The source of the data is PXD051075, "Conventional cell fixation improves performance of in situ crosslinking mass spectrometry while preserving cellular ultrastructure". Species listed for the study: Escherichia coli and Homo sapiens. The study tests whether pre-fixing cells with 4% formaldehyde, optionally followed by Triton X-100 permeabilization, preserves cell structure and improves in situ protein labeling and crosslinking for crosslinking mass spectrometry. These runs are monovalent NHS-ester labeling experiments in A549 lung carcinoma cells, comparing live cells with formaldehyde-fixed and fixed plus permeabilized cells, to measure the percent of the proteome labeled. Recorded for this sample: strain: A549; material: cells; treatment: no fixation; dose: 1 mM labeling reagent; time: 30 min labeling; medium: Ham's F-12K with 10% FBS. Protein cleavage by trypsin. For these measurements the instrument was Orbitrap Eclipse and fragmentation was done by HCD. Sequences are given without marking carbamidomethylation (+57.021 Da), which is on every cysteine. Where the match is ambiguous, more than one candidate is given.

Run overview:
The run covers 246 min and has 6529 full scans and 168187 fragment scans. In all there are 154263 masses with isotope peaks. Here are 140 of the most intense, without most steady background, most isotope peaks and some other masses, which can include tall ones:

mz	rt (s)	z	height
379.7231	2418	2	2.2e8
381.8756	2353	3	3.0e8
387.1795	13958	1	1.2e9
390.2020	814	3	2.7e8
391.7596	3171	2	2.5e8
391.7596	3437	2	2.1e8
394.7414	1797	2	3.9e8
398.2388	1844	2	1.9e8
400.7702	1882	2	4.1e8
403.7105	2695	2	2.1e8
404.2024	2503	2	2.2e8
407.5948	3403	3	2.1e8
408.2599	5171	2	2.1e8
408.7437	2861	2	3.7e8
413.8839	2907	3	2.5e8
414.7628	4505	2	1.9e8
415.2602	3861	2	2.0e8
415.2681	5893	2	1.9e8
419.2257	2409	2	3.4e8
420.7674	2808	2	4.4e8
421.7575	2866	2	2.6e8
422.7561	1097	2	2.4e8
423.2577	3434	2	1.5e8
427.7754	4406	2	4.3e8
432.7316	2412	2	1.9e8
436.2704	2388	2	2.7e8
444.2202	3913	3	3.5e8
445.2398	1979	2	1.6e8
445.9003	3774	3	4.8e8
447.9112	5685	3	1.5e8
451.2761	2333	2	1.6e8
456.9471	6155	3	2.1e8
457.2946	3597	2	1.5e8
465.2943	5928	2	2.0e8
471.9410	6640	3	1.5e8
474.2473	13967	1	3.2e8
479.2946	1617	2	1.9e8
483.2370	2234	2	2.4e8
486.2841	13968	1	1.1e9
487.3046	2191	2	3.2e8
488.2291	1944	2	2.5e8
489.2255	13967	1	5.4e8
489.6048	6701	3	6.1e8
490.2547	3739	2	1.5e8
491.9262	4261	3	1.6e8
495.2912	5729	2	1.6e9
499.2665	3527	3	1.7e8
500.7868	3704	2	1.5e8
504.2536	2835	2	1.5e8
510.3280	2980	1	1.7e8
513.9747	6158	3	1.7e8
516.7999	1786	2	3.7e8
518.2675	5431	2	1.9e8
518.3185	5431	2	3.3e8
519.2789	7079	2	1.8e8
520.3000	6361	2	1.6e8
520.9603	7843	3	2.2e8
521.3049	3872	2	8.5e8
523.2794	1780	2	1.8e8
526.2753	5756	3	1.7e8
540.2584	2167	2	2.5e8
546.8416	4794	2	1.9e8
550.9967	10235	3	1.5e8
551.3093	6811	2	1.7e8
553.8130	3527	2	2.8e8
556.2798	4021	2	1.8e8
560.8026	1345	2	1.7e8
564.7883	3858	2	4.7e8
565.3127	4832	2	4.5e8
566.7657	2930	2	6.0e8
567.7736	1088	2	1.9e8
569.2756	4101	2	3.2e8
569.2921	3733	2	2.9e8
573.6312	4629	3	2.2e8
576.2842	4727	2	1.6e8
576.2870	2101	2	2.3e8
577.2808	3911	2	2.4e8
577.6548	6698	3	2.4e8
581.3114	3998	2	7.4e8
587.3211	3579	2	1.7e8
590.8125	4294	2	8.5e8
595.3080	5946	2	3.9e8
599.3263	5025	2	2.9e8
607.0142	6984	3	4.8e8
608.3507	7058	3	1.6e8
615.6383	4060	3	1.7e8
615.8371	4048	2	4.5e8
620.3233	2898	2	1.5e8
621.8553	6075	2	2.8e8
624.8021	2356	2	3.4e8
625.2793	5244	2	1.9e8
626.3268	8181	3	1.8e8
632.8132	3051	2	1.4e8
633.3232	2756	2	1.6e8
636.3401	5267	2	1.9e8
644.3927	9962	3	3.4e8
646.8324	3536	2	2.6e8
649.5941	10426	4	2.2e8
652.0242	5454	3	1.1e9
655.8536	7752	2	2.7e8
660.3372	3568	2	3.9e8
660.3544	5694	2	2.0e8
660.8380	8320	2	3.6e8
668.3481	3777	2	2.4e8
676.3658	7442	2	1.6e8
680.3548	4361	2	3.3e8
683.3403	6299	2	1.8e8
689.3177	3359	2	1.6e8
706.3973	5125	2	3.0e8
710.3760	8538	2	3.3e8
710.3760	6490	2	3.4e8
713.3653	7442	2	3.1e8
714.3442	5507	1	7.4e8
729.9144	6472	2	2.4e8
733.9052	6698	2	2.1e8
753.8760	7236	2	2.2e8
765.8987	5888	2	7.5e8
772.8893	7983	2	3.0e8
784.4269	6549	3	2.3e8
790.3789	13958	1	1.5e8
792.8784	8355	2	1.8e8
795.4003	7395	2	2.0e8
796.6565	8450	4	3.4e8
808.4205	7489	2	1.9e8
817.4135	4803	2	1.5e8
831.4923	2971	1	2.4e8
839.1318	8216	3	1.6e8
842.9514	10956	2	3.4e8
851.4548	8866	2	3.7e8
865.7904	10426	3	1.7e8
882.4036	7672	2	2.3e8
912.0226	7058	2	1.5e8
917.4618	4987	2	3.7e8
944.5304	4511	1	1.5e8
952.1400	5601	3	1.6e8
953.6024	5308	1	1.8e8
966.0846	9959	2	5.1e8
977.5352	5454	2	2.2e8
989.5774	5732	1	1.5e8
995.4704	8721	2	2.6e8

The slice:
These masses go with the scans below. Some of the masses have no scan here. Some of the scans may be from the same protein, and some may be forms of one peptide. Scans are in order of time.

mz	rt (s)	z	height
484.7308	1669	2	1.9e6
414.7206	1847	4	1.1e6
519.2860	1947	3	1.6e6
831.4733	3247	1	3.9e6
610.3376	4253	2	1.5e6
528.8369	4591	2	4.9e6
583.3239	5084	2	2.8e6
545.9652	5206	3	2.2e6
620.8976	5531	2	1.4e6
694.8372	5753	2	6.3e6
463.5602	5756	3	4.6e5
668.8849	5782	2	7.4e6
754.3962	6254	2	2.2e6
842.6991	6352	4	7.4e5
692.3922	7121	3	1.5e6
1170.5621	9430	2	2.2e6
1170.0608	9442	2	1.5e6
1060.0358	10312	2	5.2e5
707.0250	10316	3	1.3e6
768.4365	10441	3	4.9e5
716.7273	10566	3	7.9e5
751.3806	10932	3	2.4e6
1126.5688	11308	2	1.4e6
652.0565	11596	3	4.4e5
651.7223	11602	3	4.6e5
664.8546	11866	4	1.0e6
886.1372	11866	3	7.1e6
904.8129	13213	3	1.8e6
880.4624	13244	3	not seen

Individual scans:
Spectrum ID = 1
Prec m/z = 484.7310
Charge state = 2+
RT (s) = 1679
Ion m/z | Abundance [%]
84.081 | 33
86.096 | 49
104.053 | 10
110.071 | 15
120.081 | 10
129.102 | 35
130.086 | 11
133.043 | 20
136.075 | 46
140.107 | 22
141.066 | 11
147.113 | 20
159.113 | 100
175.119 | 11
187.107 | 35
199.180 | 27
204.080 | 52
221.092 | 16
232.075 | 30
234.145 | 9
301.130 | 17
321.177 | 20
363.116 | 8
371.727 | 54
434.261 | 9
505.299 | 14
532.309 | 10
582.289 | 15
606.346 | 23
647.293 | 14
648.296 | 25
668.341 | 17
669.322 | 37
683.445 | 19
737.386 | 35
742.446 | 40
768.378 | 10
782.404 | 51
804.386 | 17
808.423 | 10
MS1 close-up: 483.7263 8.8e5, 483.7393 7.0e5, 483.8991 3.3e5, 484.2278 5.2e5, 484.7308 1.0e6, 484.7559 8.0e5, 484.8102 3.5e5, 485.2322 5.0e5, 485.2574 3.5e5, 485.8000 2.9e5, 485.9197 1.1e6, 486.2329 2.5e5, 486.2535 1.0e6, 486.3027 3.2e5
Best hit: CAMTALSSK
Confidence in the match: almost certain
Protein: T-complex protein 1 subunit eta (CCT7, Q99832)
Ion assignments: {"y1": 147.113, "y2": 234.145, "y3": 321.177, "y4": 434.261, "y5": 505.299, "y6": 606.346, "y7": 737.386, "y8": 808.423, "b2": 232.075, "b3": 363.116, "y1-18": 129.102, "y1-17": 130.086, "a1": 133.043, "a2": 204.080, "immonium K-17": 84.081, "immonium L/I": 86.096, "immonium M": 104.053}

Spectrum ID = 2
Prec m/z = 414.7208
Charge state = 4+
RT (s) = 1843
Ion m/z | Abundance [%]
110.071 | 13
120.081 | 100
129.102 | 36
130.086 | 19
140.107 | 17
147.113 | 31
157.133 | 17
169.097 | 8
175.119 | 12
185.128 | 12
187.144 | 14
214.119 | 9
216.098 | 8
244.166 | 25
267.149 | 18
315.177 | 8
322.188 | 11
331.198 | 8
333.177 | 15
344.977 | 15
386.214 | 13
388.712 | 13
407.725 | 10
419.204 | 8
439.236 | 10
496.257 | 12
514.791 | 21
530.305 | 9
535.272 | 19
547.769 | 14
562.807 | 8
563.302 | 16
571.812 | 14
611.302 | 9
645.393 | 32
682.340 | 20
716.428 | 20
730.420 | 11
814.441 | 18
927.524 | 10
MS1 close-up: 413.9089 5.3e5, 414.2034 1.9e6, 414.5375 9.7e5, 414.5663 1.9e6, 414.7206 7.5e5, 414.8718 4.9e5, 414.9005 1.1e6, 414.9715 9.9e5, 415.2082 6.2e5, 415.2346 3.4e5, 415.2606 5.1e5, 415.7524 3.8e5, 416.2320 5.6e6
Best hit: LK[+56.0262]HTENTFSRPGGR
Confidence in the match: more likely than not
Protein: Caldesmon (CALD1, Q05682), if the peptide is right
Ion assignments: {"y1": 175.119, "y4": 386.214, "y6^2": 315.177, "y7^2": 388.712, "y8^2": 439.236, "y9^2": 496.257, "y11^2": 611.302, "immonium H": 110.071, "immonium F": 120.081}

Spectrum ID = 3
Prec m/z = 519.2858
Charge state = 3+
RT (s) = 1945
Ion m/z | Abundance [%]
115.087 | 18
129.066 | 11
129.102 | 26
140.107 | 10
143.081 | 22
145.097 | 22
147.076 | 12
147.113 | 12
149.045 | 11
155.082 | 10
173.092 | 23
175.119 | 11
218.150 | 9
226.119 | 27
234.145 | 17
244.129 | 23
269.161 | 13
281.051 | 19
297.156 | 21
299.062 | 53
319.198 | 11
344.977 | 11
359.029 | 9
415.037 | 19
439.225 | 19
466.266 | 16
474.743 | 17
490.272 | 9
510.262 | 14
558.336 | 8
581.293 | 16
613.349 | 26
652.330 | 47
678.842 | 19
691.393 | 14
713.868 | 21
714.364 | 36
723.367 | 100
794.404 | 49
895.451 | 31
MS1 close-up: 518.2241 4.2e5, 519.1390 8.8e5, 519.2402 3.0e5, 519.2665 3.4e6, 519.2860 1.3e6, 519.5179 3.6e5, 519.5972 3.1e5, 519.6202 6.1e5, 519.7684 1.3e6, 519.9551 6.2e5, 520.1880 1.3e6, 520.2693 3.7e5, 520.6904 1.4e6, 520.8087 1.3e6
Best hit: SSGVK[+56.0262]STHQAAIVSK
Confidence in the match: less likely
Protein: Caldesmon (CALD1, Q05682), if the peptide is right
Ion assignments: {"y1": 147.113, "y2": 234.145, "y11^2": 613.349, "y13^2": 691.393, "y14^3": 490.272, "y1-18": 129.102, "a2": 147.076}

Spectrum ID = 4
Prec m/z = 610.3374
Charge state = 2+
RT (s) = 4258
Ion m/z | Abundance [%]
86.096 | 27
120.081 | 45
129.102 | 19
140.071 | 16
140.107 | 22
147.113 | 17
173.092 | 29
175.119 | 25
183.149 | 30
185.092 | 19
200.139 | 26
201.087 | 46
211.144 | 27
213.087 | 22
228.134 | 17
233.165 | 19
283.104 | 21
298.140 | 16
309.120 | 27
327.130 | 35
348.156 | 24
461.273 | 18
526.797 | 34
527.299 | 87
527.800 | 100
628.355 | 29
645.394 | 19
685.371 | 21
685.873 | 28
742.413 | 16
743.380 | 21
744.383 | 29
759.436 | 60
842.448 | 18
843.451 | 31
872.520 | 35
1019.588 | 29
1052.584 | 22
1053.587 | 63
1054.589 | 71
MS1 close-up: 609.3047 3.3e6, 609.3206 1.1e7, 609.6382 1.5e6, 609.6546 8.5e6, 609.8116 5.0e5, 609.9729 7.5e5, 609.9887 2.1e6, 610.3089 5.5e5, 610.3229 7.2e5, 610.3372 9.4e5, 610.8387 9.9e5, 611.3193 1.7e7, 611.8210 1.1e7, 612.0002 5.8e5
Best hit: AEFLNK[+56.0262]SVQK
Confidence in the match: highly likely
Protein: Caldesmon (CALD1, Q05682)
Ion assignments: {"y1": 147.113, "y4": 461.273, "y5": 645.394, "y6": 759.436, "y7": 872.520, "y8": 1019.588, "b2": 201.087, "b3": 348.156, "y1-18": 129.102, "y6-17": 742.413, "a2": 173.092, "immonium L/I": 86.096, "immonium F": 120.081}

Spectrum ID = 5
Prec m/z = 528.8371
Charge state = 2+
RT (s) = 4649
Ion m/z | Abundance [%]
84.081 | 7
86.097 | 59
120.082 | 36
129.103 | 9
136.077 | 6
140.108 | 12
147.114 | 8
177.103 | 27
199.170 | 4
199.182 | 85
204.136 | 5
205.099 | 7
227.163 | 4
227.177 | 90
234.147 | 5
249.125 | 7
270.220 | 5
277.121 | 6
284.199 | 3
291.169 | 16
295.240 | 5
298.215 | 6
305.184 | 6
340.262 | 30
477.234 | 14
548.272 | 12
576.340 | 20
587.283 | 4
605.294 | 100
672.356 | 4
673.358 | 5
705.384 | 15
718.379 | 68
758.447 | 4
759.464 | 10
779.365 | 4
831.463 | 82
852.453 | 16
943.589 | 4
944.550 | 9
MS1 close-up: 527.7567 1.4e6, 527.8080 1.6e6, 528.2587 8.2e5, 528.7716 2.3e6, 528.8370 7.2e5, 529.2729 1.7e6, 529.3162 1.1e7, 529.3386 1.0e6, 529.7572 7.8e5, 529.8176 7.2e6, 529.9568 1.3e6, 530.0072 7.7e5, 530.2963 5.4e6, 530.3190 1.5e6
Best hit: unknown

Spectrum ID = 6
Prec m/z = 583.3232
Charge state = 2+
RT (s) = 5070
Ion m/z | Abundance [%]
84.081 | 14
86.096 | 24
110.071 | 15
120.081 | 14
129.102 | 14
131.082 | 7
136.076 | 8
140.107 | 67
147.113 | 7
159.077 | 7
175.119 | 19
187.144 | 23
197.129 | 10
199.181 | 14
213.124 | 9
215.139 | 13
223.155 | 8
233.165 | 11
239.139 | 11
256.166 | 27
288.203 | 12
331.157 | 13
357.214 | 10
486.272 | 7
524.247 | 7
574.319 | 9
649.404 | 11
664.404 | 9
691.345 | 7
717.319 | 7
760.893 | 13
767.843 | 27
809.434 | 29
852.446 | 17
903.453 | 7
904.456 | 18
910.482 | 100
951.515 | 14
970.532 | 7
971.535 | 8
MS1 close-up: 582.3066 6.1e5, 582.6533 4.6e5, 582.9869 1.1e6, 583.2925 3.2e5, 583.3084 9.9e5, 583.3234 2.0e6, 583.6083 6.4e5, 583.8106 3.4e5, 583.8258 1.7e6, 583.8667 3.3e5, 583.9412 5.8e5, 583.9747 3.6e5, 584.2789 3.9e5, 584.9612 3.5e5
Best hit: AK[+56.0262]TCTFILR
Confidence in the match: highly likely
Protein: T-complex protein 1 subunit eta (CCT7, Q99832)
Ion assignments: {"y1": 175.119, "y2": 288.203, "y5": 649.404, "y6": 809.434, "y7": 910.482, "b2": 256.166, "b3": 357.214, "b2-17": 239.139, "precursor-18^2": 574.319, "immonium L/I": 86.096, "immonium F": 120.081}

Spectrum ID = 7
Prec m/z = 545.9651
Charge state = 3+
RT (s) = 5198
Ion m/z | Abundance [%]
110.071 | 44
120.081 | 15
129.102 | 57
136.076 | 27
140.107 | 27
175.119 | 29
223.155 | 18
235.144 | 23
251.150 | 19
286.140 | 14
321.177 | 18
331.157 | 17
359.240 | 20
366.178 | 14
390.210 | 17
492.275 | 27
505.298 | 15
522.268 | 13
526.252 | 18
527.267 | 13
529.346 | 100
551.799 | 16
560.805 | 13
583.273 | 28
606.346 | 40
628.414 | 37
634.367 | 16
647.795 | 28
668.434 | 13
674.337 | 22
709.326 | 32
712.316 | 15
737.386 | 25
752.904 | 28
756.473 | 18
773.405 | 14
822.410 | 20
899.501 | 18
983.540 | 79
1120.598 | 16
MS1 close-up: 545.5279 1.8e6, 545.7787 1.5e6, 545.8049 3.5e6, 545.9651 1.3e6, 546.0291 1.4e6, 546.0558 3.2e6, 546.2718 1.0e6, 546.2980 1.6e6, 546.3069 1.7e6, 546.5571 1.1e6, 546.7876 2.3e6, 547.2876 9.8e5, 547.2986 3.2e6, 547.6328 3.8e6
Best hit: KLLEK[+56.0262]CAMTALSSK
Confidence in the match: less likely
Protein: T-complex protein 1 subunit eta (CCT7, Q99832), if the peptide is right
Ion assignments: {"y3": 321.177, "y5": 505.298, "y6": 606.346, "y7": 737.386, "b5": 668.434, "b7": 899.501, "y1-18": 129.102}

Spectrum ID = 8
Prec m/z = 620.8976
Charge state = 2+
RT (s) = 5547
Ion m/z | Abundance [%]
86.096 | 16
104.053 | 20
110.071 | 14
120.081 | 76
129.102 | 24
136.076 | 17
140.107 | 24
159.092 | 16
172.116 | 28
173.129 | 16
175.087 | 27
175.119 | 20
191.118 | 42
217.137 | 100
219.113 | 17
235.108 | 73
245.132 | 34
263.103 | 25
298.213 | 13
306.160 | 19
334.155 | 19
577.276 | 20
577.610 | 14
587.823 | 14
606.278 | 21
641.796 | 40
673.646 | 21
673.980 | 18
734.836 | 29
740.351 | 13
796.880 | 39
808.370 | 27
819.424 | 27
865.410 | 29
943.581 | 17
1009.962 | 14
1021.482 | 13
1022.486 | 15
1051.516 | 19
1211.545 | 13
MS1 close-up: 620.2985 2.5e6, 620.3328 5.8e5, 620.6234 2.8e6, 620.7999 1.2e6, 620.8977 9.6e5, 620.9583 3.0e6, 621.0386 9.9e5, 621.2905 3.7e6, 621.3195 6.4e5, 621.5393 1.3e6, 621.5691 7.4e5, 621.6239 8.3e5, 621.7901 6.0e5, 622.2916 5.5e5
Best hit: no confident match

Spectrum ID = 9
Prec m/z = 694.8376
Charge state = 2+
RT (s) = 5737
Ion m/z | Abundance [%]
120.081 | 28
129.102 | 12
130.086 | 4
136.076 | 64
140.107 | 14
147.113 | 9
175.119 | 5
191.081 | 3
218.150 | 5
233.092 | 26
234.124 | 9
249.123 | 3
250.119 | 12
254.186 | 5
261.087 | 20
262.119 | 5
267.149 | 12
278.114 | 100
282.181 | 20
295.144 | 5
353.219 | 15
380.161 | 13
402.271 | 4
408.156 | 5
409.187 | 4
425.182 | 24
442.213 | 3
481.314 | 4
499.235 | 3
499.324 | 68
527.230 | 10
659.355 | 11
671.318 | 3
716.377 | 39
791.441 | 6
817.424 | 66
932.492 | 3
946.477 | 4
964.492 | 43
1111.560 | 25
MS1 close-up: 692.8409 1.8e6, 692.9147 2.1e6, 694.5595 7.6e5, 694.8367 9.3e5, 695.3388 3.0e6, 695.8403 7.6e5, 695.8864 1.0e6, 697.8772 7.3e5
Best hit: YNFFTGCPK[+56.0262]AK
Confidence in the match: highly likely
Protein: T-complex protein 1 subunit eta (CCT7, Q99832)
Ion assignments: {"y1": 147.113, "y2": 218.150, "y3": 402.271, "y4": 499.324, "y5": 659.355, "y6": 716.377, "y7": 817.424, "y8": 964.492, "y9": 1111.560, "b2": 278.114, "b3": 425.182, "y1-18": 129.102, "y1-17": 130.086, "y4-18": 481.314, "y8-18": 946.477, "b2-17": 261.087, "b3-17": 408.156, "a2": 250.119, "int(NF-28)": 234.124, "int(FT)": 249.123, "int(PK[+56.0262]-28)": 254.186, "int(NF)": 262.119, "int(FF-28)": 267.149, "int(PK[+56.0262])": 282.181, "int(FF)": 295.144, "int(PK[+56.0262]A)": 353.219, "int(NFF)": 409.187, "int(CPK[+56.0262])": 442.213, "int(GCPK[+56.0262])": 499.235, "immonium F": 120.081, "immonium Y": 136.076}

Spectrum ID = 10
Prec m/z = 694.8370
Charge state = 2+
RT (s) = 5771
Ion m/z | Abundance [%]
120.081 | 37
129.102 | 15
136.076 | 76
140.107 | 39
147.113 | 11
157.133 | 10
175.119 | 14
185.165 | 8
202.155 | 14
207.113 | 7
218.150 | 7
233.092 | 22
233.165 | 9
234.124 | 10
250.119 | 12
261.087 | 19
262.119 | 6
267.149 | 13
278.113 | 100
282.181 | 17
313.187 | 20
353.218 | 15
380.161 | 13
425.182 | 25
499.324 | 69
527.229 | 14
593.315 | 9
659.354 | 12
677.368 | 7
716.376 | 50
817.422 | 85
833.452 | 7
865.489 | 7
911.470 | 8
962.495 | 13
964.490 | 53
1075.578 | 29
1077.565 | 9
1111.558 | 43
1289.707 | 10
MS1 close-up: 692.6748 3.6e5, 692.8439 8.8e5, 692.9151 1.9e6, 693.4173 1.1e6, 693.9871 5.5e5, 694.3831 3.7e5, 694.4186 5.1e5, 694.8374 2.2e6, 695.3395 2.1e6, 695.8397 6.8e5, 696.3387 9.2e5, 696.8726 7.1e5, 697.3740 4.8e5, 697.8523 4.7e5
The same precursor as scan 9. Shared peaks include that scan's y1, y2, y4, y5, y6, y7, y8 and y9.
Best hit: YNFFTGCPK[+56.0262]AK
Confidence in the match: highly likely
Protein: T-complex protein 1 subunit eta (CCT7, Q99832)
Ion assignments: {"y1": 147.113, "y2": 218.150, "y4": 499.324, "y5": 659.354, "y6": 716.376, "y7": 817.422, "y8": 964.490, "y9": 1111.558, "b2": 278.113, "b3": 425.182, "y1-18": 129.102, "b2-17": 261.087, "a2": 250.119, "int(NF-28)": 234.124, "int(NF)": 262.119, "int(PK[+56.0262])": 282.181, "int(PK[+56.0262]A)": 353.218, "immonium F": 120.081, "immonium Y": 136.076}

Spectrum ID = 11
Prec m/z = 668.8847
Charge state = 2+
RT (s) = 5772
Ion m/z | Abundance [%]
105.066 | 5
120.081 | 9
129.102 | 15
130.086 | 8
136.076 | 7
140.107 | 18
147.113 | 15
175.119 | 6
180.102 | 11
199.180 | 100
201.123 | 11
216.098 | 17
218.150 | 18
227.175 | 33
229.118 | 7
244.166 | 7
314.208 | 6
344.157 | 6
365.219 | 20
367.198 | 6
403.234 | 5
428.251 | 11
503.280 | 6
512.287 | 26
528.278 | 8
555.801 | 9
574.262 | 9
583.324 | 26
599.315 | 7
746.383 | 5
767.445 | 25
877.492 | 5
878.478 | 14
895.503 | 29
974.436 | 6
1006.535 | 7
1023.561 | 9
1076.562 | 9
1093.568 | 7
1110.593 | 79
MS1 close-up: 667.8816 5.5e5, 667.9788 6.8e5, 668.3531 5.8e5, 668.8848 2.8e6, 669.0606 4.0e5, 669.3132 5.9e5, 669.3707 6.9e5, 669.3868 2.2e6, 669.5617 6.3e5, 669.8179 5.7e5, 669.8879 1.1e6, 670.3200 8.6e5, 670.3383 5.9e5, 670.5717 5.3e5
Best hit: LISQQK[+56.0262]AFFAK
Confidence in the match: highly likely
Protein: T-complex protein 1 subunit eta (CCT7, Q99832)
Ion assignments: {"y1": 147.113, "y2": 218.150, "y3": 365.219, "y4": 512.287, "y5": 583.324, "y6": 767.445, "y7": 895.503, "y8": 1023.561, "y9": 1110.593, "y9^2": 555.801, "b2": 227.175, "b3": 314.208, "y1-18": 129.102, "y1-17": 130.086, "y2-17": 201.123, "y7-17": 878.478, "y8-17": 1006.535, "y9-17": 1093.568, "a2": 199.180, "int(SQ)": 216.098, "int(SQQ)": 344.157, "int(K[+56.0262]AF)": 403.234, "int(SQQK[+56.0262])": 528.278, "immonium F": 120.081}

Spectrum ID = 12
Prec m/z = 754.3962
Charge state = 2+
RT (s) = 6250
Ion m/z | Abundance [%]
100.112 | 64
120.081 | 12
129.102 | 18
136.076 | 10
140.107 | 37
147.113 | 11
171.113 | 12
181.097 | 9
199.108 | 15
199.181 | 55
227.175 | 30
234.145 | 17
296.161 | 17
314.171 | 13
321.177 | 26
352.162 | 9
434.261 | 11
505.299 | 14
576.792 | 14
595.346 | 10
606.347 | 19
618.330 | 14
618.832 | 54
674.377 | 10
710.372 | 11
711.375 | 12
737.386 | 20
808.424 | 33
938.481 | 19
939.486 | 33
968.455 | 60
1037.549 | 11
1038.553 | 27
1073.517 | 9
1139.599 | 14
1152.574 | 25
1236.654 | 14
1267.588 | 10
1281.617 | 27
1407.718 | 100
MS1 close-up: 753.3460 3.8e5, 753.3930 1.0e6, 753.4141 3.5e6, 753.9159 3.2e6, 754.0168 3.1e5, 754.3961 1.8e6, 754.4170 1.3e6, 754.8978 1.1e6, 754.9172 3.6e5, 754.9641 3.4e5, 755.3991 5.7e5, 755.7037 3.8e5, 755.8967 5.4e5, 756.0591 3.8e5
Relative to scan 1, the neutral mass is about 539.33 Da heavier. Recurring here: scan 1's y1, y2, y3, y4, y5, y6, y7 and y8.
Best hit: LLEK[+56.0262]CAMTALSSK
Confidence in the match: highly likely
Protein: T-complex protein 1 subunit eta (CCT7, Q99832)
Ion assignments: {"y1": 147.113, "y2": 234.145, "y3": 321.177, "y4": 434.261, "y5": 505.299, "y6": 606.347, "y7": 737.386, "y8": 808.424, "y9": 968.455, "y10": 1152.574, "y10^2": 576.792, "y11": 1281.617, "b2": 227.175, "y1-18": 129.102, "a2": 199.181}

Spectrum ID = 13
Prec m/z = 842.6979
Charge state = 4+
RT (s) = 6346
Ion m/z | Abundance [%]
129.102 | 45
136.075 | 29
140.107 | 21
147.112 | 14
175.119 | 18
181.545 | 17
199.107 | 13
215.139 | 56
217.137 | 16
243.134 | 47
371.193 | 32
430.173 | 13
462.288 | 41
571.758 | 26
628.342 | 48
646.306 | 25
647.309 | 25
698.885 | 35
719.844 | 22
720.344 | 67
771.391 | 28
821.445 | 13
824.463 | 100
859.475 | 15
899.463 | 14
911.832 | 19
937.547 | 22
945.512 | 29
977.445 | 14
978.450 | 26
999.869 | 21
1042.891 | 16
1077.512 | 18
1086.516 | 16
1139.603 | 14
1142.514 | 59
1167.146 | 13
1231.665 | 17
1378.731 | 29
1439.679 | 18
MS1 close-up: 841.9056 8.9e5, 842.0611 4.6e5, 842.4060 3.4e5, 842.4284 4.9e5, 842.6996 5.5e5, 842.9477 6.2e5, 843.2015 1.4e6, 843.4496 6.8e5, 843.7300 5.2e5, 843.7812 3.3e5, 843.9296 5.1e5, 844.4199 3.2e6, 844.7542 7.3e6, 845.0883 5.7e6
Best hit: LEQYTSAIEGTKSAKPTK[+56.0262]PAASDLPVPAEGVR
Confidence in the match: less likely
Could also be: LEQYTSAIEGTK[+56.0262]SAKPTKPAASDLPVPAEGVR (less likely); LEQYTSAIEGTKSAK[+56.0262]PTKPAASDLPVPAEGVR (less likely)
Protein: Caldesmon (CALD1, Q05682), if the peptide is right
Ion assignments (best match): {"y1": 175.119, "y6": 628.342, "y8": 824.463, "y9": 937.547, "y11": 1139.603, "y14": 1378.731, "y23^2": 1167.146, "y24^2": 1231.665, "y24^3": 821.445, "y27^3": 911.832, "y28^3": 945.512, "y29^3": 999.869, "b2": 243.134, "b3": 371.193, "a2": 215.139, "int(PT)": 199.107, "immonium Y": 136.075}

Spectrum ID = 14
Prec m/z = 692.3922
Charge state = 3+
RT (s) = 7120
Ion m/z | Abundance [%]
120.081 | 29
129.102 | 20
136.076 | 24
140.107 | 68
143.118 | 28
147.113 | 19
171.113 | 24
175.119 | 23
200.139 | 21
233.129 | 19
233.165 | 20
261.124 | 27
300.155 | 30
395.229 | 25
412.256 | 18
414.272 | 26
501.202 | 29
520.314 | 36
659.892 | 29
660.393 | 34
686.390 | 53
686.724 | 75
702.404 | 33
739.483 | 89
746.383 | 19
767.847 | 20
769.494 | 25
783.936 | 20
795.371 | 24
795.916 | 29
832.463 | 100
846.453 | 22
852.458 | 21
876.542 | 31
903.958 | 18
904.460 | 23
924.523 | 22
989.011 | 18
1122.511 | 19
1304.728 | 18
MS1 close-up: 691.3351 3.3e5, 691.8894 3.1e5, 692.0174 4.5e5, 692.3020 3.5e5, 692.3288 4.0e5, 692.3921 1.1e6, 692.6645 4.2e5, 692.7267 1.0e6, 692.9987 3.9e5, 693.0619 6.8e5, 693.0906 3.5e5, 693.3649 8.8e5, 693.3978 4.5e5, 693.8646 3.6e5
Best hit: QVK[+56.0262]PYVEEGLHPQIIIR
Confidence in the match: highly likely
Protein: T-complex protein 1 subunit eta (CCT7, Q99832)
Ion assignments: {"y1": 175.119, "y6": 739.483, "y7": 876.542, "y11": 1304.728, "y12^2": 702.404, "y13^2": 783.936, "y14^2": 832.463, "y15^2": 924.523, "b3": 412.256, "b3-17": 395.229, "a2": 200.139, "precursor-18^3": 686.390, "precursor-17^3": 686.724, "int(GL-28)": 143.118, "int(GL)": 171.113, "int(PY-28)": 233.129, "int(PY)": 261.124, "int(EGL)": 300.155, "immonium Y": 136.076}

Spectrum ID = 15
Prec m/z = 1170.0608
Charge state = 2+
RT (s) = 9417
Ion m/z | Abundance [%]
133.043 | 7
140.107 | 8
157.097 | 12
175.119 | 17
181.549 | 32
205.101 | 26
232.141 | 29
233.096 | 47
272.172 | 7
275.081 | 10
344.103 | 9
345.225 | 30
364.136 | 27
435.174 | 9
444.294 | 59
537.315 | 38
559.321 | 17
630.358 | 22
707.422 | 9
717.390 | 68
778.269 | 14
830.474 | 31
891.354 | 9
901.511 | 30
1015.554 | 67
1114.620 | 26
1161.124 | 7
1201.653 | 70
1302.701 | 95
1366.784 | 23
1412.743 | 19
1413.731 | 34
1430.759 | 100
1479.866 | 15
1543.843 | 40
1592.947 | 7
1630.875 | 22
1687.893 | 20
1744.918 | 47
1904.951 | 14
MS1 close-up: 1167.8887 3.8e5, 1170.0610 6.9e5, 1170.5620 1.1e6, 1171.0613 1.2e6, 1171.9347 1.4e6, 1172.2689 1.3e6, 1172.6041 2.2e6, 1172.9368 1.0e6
Best hit: TMMACGGSIQTSVNALSADVLGR
Confidence in the match: almost certain
Protein: T-complex protein 1 subunit eta (CCT7, Q99832)
Ion assignments: {"y1": 175.119, "y2": 232.141, "y3": 345.225, "y4": 444.294, "y5": 559.321, "y6": 630.358, "y7": 717.390, "y8": 830.474, "y9": 901.511, "y10": 1015.554, "y11": 1114.620, "y12": 1201.653, "y13": 1302.701, "y14": 1430.759, "y15": 1543.843, "y16": 1630.875, "y17": 1687.893, "y18": 1744.918, "y19": 1904.951, "b2": 233.096, "b3": 364.136, "b4": 435.174, "y14-18": 1412.743, "y14-17": 1413.731, "b8-18": 778.269, "b9-18": 891.354, "a2": 205.101, "int(CGG)": 275.081, "immonium C(cam)": 133.043}

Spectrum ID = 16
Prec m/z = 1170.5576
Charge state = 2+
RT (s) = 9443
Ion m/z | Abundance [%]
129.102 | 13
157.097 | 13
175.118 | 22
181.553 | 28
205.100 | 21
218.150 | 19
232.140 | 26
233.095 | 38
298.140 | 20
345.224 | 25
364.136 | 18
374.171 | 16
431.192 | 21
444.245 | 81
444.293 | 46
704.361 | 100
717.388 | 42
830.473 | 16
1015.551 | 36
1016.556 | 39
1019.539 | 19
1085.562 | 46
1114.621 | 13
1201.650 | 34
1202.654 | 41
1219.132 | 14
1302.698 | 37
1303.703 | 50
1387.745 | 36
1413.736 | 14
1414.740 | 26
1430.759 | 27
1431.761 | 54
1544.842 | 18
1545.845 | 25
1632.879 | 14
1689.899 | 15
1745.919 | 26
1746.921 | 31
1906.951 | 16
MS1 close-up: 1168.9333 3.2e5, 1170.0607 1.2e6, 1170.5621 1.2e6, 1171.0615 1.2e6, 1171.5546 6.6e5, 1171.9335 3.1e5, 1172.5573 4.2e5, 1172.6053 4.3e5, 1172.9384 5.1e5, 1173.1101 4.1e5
Relative to scan 15, the neutral mass is about 0.99 Da heavier. Shared peaks include that scan's y3, y4, y7, y8, y10, y11, y12 and y13.
Best hit: TMMACGGSIQ[+0.9840]TSVNALSADVLGR
Confidence in the match: more likely than not
Could also be: TMMACGGSIQTSVNALSADVLGR selected as M+1 (less likely)
Protein: T-complex protein 1 subunit eta (CCT7, Q99832)
Ion assignments (best match): {"y1": 175.118, "y2": 232.140, "y3": 345.224, "y4": 444.293, "y7": 717.388, "y8": 830.473, "y10": 1015.551, "y11": 1114.621, "y12": 1201.650, "y13": 1302.698, "b2": 233.095, "b3": 364.136, "y14-18": 1413.736, "a2": 205.100, "y10 isotope": 1016.556, "y12 isotope": 1202.654, "y13 isotope": 1303.703}

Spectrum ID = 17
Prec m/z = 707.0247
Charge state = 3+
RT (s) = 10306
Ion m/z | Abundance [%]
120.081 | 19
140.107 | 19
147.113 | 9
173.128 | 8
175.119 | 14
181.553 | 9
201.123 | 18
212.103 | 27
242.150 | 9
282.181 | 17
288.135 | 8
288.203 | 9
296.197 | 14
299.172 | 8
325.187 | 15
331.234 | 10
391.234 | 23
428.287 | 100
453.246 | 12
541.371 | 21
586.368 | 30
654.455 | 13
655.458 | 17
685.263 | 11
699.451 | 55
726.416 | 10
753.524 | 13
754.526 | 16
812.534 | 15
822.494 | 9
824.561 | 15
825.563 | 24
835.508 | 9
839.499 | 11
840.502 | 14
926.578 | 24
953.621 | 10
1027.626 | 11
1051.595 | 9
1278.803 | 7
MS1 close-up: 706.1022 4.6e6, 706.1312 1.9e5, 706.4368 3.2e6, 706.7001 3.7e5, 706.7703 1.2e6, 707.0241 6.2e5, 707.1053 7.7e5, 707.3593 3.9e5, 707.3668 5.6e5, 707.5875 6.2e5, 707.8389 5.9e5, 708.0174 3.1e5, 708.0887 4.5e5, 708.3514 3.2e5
Best hit: QLCDNAGFDATNILNK[+56.0262]LR
Confidence in the match: about even
Protein: T-complex protein 1 subunit eta (CCT7, Q99832), if the peptide is right
Ion assignments: {"y1": 175.119, "y2": 288.203, "y4": 586.368, "y5": 699.451, "y6": 812.534, "y7": 926.578, "y8": 1027.626, "b2": 242.150, "b6-17": 685.263, "immonium F": 120.081}

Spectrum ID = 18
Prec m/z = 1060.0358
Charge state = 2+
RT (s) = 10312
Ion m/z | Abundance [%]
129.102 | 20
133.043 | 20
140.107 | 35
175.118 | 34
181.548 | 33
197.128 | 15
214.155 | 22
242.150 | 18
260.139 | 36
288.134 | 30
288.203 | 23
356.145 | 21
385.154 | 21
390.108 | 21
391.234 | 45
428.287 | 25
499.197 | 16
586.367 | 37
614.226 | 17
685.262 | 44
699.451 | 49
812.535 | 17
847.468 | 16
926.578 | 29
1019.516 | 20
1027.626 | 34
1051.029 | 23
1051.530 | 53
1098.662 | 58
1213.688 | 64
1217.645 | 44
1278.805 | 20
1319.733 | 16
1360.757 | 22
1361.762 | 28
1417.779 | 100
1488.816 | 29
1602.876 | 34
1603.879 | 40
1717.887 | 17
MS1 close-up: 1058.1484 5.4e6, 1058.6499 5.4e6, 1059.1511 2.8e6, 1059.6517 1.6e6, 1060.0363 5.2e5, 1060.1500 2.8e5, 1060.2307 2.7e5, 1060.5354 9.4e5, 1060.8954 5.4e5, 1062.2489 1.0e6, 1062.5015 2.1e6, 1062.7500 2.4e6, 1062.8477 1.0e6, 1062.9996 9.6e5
Best hit: QLCDNAGFDATNILNK[+56.0262]LR
Confidence in the match: highly likely
Protein: T-complex protein 1 subunit eta (CCT7, Q99832)
Ion assignments: {"y1": 175.118, "y2": 288.203, "y4": 586.367, "y5": 699.451, "y6": 812.535, "y7": 926.578, "y8": 1027.626, "y9": 1098.662, "y10": 1213.688, "y11": 1360.757, "y12": 1417.779, "y13": 1488.816, "y15": 1717.887, "b2": 242.150, "b3-17": 385.154, "b4-18": 499.197, "b5-17": 614.226, "b6-17": 685.262, "a2": 214.155, "precursor-18^2": 1051.029, "int(CDN)": 390.108, "immonium C(cam)": 133.043, "precursor-18^2 isotope": 1051.530, "y11 isotope": 1361.762}

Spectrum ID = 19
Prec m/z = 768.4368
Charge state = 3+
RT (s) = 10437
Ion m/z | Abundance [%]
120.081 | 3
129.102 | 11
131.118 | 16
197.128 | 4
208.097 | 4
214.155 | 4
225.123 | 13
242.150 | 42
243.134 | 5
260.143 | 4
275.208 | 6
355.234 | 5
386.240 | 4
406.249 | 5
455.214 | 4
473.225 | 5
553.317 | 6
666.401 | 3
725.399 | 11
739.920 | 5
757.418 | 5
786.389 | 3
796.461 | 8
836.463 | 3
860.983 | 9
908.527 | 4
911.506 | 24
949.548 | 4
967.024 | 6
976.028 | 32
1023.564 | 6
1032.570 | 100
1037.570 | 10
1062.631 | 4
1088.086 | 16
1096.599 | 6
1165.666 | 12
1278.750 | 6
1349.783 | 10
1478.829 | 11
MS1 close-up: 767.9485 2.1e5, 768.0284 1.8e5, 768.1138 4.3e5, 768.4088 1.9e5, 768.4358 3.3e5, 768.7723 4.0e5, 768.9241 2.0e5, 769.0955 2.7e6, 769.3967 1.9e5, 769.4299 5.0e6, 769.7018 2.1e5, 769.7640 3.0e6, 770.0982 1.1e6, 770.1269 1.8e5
Best hit: ATISNDGATILK[+56.0262]LLDVVHPAAK
Confidence in the match: less likely
Protein: T-complex protein 1 subunit eta (CCT7, Q99832), if the peptide is right
Ion assignments: {"y4": 386.240, "y8": 836.463, "y9": 949.548, "y10": 1062.631, "y1-18": 129.102}

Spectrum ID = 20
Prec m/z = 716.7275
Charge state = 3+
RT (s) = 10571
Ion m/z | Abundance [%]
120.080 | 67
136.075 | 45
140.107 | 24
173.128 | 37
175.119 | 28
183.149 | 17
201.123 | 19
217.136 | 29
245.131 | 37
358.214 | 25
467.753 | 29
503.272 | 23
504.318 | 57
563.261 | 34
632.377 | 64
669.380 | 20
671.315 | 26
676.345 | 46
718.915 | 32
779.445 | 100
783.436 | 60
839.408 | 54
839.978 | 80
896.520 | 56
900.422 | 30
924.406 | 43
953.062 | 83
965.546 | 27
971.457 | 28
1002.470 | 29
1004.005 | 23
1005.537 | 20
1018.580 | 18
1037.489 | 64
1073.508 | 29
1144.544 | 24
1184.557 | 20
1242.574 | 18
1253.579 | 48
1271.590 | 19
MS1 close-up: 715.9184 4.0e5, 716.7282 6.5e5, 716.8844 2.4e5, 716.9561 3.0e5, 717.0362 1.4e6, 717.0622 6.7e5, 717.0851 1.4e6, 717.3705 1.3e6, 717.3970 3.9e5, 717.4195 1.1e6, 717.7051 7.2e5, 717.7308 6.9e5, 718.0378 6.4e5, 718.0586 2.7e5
Best hit: VVLSK[+56.0262]LPIGDVATQYFADR
Confidence in the match: less likely
Protein: T-complex protein 1 subunit eta (CCT7, Q99832), if the peptide is right
Ion assignments: {"y1": 175.119, "y5": 671.315, "y7": 900.422, "y8": 971.457, "y11": 1242.574, "immonium F": 120.080, "immonium Y": 136.075}

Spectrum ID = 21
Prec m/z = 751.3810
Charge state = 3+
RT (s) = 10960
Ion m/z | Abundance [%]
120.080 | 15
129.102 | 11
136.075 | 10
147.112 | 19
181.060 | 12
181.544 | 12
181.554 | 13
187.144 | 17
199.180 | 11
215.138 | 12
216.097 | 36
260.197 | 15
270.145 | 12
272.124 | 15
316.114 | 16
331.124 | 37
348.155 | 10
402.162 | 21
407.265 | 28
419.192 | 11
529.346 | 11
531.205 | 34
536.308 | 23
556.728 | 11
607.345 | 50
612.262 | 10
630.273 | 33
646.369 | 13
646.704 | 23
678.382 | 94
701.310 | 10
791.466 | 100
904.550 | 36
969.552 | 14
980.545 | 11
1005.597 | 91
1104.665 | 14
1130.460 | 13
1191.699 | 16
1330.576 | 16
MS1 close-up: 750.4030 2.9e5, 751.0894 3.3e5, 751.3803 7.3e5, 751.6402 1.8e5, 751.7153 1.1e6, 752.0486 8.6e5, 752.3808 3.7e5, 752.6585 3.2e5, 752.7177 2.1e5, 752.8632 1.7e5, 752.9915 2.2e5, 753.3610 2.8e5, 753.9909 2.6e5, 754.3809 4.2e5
Best hit: SQDAEVGDGTTSVTLLAAEFLK
Confidence in the match: almost certain
Protein: T-complex protein 1 subunit eta (CCT7, Q99832)
Ion assignments: {"y1": 147.112, "y2": 260.197, "y3": 407.265, "y4": 536.308, "y5": 607.345, "y6": 678.382, "y7": 791.466, "y8": 904.550, "y9": 1005.597, "y10": 1104.665, "y11": 1191.699, "b2": 216.097, "b3": 331.124, "b4": 402.162, "b5": 531.205, "b6": 630.273, "y1-18": 129.102, "b6-18": 612.262, "b12-18": 1130.460, "b14-18": 1330.576, "int(TL-28)": 187.144, "int(TL)": 215.138, "int(VGD)": 272.124, "int(DAE)": 316.114, "int(AEF)": 348.155, "int(AAEF)": 419.192, "immonium F": 120.080}

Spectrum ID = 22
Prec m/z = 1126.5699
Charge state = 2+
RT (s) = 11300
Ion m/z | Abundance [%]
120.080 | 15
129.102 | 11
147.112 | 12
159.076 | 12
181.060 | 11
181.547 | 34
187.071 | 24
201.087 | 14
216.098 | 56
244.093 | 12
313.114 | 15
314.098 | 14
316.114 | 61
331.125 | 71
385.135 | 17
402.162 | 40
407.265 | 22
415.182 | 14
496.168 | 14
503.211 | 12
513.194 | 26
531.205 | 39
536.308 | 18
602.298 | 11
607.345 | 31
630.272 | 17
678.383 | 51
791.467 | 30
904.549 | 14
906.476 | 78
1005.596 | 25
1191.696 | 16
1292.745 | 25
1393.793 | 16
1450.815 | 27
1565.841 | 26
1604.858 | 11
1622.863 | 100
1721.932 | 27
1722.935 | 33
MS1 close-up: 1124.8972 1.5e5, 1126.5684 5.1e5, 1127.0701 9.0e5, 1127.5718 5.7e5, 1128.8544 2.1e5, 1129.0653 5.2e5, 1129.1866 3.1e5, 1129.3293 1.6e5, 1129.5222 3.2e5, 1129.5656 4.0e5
Same neutral mass as scan 21, at another charge, but 6 min later. The peaks in common include scan 21's y3, y4, y5, y6, y7, y8, y9 and y11.
Best hit: SQDAEVGDGTTSVTLLAAEFLK
Confidence in the match: almost certain
Protein: T-complex protein 1 subunit eta (CCT7, Q99832)
Ion assignments: {"y1": 147.112, "y3": 407.265, "y4": 536.308, "y5": 607.345, "y6": 678.383, "y7": 791.467, "y8": 904.549, "y9": 1005.596, "y11": 1191.696, "y12": 1292.745, "y13": 1393.793, "y14": 1450.815, "y15": 1565.841, "y16": 1622.863, "y17": 1721.932, "b2": 216.098, "b3": 331.125, "b4": 402.162, "b5": 531.205, "b6": 630.272, "y1-18": 129.102, "y16-18": 1604.858, "b3-18": 313.114, "b3-17": 314.098, "b4-17": 385.135, "b5-18": 513.194, "a5": 503.211, "int(GT)": 159.076, "int(DA)": 187.071, "int(AE)": 201.087, "int(QD)": 244.093, "int(DAE)": 316.114, "int(DAEV)": 415.182, "immonium F": 120.080, "y17 isotope": 1722.935}

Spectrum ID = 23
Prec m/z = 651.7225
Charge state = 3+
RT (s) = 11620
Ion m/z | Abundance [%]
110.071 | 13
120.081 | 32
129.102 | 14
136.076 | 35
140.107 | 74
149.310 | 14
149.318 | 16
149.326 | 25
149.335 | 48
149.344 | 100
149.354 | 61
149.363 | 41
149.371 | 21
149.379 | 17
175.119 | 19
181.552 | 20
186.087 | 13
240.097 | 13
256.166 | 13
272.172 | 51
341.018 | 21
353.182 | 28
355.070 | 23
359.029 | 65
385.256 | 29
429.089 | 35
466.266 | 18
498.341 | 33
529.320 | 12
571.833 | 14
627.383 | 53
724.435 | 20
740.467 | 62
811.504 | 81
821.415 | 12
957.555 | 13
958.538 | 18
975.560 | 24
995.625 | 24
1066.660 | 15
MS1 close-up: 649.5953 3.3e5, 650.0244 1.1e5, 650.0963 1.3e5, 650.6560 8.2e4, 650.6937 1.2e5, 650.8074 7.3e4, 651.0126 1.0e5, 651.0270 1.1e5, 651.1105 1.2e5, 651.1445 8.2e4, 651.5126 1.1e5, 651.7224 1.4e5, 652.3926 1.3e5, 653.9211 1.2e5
Best hit: QQLLIGAYAK[+56.0262]ALEIIPR
Confidence in the match: highly likely
Protein: T-complex protein 1 subunit eta (CCT7, Q99832)
Ion assignments: {"y1": 175.119, "y2": 272.172, "y3": 385.256, "y4": 498.341, "y5": 627.383, "y6": 740.467, "y7": 811.504, "y8": 995.625, "y9": 1066.660, "b7": 724.435, "b9": 958.538, "b10^2": 571.833, "b2-17": 240.097, "b3-17": 353.182, "b4-17": 466.266, "int(AK[+56.0262])": 256.166, "immonium Y": 136.076}

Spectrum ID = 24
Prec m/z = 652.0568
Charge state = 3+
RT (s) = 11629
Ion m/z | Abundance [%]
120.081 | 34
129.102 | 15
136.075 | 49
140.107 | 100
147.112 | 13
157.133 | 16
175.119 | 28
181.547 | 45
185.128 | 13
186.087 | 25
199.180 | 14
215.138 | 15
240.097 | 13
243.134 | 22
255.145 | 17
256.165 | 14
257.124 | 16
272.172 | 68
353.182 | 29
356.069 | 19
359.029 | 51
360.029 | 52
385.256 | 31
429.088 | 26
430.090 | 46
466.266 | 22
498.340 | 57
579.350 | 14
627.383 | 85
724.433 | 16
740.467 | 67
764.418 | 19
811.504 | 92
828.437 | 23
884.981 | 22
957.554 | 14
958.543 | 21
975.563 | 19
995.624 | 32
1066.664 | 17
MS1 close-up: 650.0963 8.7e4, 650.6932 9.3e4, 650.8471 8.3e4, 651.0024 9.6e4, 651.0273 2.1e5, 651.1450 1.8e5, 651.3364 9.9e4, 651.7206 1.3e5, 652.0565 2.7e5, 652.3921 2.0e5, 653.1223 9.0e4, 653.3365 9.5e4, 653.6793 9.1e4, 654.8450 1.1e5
Best hit: QQLLIGAYAK[+56.0262]ALEIIPR selected as M+1
Confidence in the match: highly likely
Protein: T-complex protein 1 subunit eta (CCT7, Q99832)
Ion assignments: {"y1": 175.119, "y2": 272.172, "y3": 385.256, "y4": 498.340, "y5": 627.383, "y6": 740.467, "y7": 811.504, "y8": 995.624, "y9": 1066.664, "b2": 257.124, "b7": 724.433, "b9": 958.543, "y2-17": 255.145, "b2-17": 240.097, "b3-17": 353.182, "b4-17": 466.266, "b5-17": 579.350, "int(AL-28)": 157.133, "int(AL)": 185.128, "int(LE-28)": 215.138, "int(LE)": 243.134, "int(AK[+56.0262])": 256.165, "immonium Y": 136.075}

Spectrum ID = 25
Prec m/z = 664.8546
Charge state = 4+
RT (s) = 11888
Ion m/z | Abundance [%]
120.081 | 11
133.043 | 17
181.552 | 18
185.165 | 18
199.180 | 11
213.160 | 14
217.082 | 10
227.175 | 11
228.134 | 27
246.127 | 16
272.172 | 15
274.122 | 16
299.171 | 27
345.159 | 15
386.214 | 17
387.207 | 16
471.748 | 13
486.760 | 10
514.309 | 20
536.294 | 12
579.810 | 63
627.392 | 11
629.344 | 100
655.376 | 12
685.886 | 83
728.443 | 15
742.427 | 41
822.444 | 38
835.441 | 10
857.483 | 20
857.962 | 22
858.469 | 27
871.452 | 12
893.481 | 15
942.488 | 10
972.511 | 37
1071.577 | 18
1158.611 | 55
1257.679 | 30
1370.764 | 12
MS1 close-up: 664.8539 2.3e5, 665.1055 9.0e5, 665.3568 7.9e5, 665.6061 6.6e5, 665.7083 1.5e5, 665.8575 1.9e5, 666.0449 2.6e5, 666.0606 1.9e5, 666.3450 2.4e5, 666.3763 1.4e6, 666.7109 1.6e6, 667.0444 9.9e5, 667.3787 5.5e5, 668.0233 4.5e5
Best hit: INALTAASEAACLIVSVDETIKNPR
Confidence in the match: almost certain
Protein: T-complex protein 1 subunit eta (CCT7, Q99832)
Ion assignments: {"y2": 272.172, "y3": 386.214, "y4": 514.309, "y5": 627.392, "y6": 728.443, "y7": 857.483, "y8": 972.511, "y8^2": 486.760, "y9": 1071.577, "y9^2": 536.294, "y10": 1158.611, "y10^2": 579.810, "y11": 1257.679, "y11^2": 629.344, "y12": 1370.764, "y12^2": 685.886, "y13^2": 742.427, "y14^2": 822.444, "y15^2": 857.962, "y16^2": 893.481, "b2": 228.134, "b3": 299.171, "b7": 655.376, "b9": 871.452, "b10": 942.488, "int(IV-28)": 185.165, "int(LI-28)": 199.180, "int(IV)": 213.160, "int(SE)": 217.082, "int(LI)": 227.175, "int(CL-28)": 246.127, "int(CL)": 274.122, "int(ACL)": 345.159, "int(CLI)": 387.207, "immonium C(cam)": 133.043, "y15^2 isotope": 858.469}

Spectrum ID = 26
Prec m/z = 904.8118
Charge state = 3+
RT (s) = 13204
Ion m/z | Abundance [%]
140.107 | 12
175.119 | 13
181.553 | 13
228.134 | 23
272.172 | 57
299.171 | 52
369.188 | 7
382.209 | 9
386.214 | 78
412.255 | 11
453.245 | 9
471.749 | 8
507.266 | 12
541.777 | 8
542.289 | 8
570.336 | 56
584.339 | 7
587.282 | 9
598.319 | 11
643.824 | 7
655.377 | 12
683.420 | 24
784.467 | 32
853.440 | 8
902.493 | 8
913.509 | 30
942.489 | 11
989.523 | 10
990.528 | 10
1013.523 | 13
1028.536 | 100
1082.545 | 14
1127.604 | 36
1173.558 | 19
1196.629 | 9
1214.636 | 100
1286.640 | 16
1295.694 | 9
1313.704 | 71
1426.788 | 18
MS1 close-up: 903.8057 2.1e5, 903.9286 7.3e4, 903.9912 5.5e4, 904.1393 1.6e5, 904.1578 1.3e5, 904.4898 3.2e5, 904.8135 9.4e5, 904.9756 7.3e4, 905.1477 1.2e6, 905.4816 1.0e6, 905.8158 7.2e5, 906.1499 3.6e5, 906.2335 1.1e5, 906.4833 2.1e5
Against scan 25, the neutral mass is about 56.02 Da heavier. The peaks in common include scan 25's b2, b3, b7, b10, y2 and y3. Shifted by that mass: scan 25's y4 to 570.336, y5 to 683.420, y6 to 784.467, y7 to 913.509, y8 to 1028.536.
Best hit: INALTAASEAACLIVSVDETIK[+56.0262]NPR
Confidence in the match: highly likely
Protein: T-complex protein 1 subunit eta (CCT7, Q99832)
Ion assignments: {"y1": 175.119, "y2": 272.172, "y3": 386.214, "y4": 570.336, "y5": 683.420, "y6": 784.467, "y7": 913.509, "y8": 1028.536, "y9": 1127.604, "y10": 1214.636, "y11": 1313.704, "y12": 1426.788, "b2": 228.134, "b3": 299.171, "b4": 412.255, "b6": 584.339, "b7": 655.377, "b10": 942.489, "b11": 1013.523, "b12": 1173.558, "b13": 1286.640, "y3-17": 369.188, "y10-18": 1196.629, "y11-18": 1295.694, "b9-18": 853.440}

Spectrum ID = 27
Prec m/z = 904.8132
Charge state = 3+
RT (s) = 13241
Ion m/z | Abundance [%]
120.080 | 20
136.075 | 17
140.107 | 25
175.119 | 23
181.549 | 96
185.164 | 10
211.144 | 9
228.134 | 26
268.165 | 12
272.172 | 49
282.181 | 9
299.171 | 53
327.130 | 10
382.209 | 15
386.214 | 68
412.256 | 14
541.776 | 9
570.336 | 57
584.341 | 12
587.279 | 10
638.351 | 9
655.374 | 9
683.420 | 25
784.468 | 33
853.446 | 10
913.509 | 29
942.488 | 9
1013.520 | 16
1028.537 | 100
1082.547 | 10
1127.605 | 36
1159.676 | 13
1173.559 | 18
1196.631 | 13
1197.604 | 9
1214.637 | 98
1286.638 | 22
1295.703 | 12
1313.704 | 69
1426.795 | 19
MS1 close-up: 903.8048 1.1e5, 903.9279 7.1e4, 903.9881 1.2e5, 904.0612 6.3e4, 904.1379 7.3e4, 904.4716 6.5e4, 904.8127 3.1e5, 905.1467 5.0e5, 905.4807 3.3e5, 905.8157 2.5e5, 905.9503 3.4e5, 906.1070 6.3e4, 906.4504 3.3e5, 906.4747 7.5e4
Same precursor as scan 26. Shared peaks include that scan's y5, y6, y7, y8, y9, y10, y11 and y12.
Best hit: INALTAASEAACLIVSVDETIK[+56.0262]NPR
Confidence in the match: highly likely
Protein: T-complex protein 1 subunit eta (CCT7, Q99832)
Ion assignments: {"y1": 175.119, "y2": 272.172, "y3": 386.214, "y4": 570.336, "y5": 683.420, "y6": 784.468, "y7": 913.509, "y8": 1028.537, "y9": 1127.605, "y10": 1214.637, "y11": 1313.704, "y12": 1426.795, "b2": 228.134, "b3": 299.171, "b4": 412.256, "b6": 584.341, "b7": 655.374, "b10": 942.488, "b11": 1013.520, "b12": 1173.559, "b13": 1286.638, "y10-18": 1196.631, "y10-17": 1197.604, "y11-18": 1295.703, "b7-17": 638.351, "b9-18": 853.446}

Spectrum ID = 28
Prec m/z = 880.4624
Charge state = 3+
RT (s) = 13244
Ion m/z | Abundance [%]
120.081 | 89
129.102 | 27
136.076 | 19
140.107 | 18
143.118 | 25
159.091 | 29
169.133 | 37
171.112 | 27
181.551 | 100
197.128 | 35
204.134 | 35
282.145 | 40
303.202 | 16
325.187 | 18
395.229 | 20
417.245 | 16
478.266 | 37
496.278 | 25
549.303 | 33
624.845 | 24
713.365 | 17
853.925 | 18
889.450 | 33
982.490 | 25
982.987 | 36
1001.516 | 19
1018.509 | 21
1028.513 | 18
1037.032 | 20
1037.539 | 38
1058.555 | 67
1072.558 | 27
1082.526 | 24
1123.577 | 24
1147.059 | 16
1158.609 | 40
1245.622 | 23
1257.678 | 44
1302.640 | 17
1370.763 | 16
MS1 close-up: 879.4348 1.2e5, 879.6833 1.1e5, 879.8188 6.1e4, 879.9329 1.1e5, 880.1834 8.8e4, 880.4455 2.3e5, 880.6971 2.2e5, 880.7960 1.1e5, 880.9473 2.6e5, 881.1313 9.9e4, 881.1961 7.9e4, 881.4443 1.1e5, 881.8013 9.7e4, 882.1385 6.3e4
Best hit: IN[-17.0265]ALTAASEAACLIVSVDETIKNPR
Confidence in the match: about even
Protein: T-complex protein 1 subunit eta (CCT7, Q99832), if the peptide is right
Ion assignments: {"y10": 1158.609, "y11": 1257.678, "y12": 1370.763, "y18^2": 1001.516, "y19^2": 1037.032, "y20^2": 1072.558, "b3": 282.145, "b4": 395.229, "b5": 496.278, "y19-17^2": 1028.513, "b5-18": 478.266, "b6-18": 549.303, "y19^2 isotope": 1037.539}

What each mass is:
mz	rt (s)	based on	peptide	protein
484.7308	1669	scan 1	CAMTALSSK	CCT7
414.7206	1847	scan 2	LK[+56.0262]HTENTFSRPGGR (uncertain)	CALD1, if the peptide is right
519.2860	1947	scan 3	SSGVK[+56.0262]STHQAAIVSK (only a guess)	CALD1, if the peptide is right
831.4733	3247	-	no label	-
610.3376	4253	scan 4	AEFLNK[+56.0262]SVQK	CALD1
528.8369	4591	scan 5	no label	-
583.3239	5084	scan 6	AK[+56.0262]TCTFILR	CCT7
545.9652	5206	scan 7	KLLEK[+56.0262]CAMTALSSK (only a guess)	CCT7, if the peptide is right
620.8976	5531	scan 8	no label	-
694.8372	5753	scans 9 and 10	YNFFTGCPK[+56.0262]AK	CCT7
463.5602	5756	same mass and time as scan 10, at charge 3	YNFFTGCPK[+56.0262]AK	CCT7
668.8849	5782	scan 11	LISQQK[+56.0262]AFFAK	CCT7
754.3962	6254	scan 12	LLEK[+56.0262]CAMTALSSK	CCT7
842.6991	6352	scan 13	LEQYTSAIEGTKSAKPTK[+56.0262]PAASDLPVPAEGVR (only a guess)	CALD1, if the peptide is right
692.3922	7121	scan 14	QVK[+56.0262]PYVEEGLHPQIIIR	CCT7
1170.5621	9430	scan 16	TMMACGGSIQ[+0.9840]TSVNALSADVLGR (uncertain)	CCT7
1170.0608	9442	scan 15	TMMACGGSIQTSVNALSADVLGR	CCT7
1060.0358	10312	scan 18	QLCDNAGFDATNILNK[+56.0262]LR	CCT7
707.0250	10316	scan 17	QLCDNAGFDATNILNK[+56.0262]LR (only a guess)	CCT7, if the peptide is right
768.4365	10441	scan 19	ATISNDGATILK[+56.0262]LLDVVHPAAK (only a guess)	CCT7, if the peptide is right
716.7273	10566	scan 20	VVLSK[+56.0262]LPIGDVATQYFADR (only a guess)	CCT7, if the peptide is right
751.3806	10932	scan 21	SQDAEVGDGTTSVTLLAAEFLK	CCT7
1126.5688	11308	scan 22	SQDAEVGDGTTSVTLLAAEFLK	CCT7
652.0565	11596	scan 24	QQLLIGAYAK[+56.0262]ALEIIPR selected as M+1	CCT7
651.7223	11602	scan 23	QQLLIGAYAK[+56.0262]ALEIIPR	CCT7
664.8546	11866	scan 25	INALTAASEAACLIVSVDETIKNPR	CCT7
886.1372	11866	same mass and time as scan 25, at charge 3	INALTAASEAACLIVSVDETIKNPR	CCT7
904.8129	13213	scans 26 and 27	INALTAASEAACLIVSVDETIK[+56.0262]NPR	CCT7
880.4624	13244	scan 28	IN[-17.0265]ALTAASEAACLIVSVDETIKNPR (only a guess)	CCT7, if the peptide is right

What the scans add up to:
- Scans 1, 6, 9, 10, 11, 12, 14, 15, 16, 18, 21, 22, 23, 24, 25, 26 and 27: 11 peptides of T-complex protein 1 subunit eta (CCT7, Q99832). These scans cover residues 85-123, 154-177, 322-344, 358-375, 431-465 and 500-524 of its 543 residues. Scans 7, 17, 19, 20 and 28 may belong here too.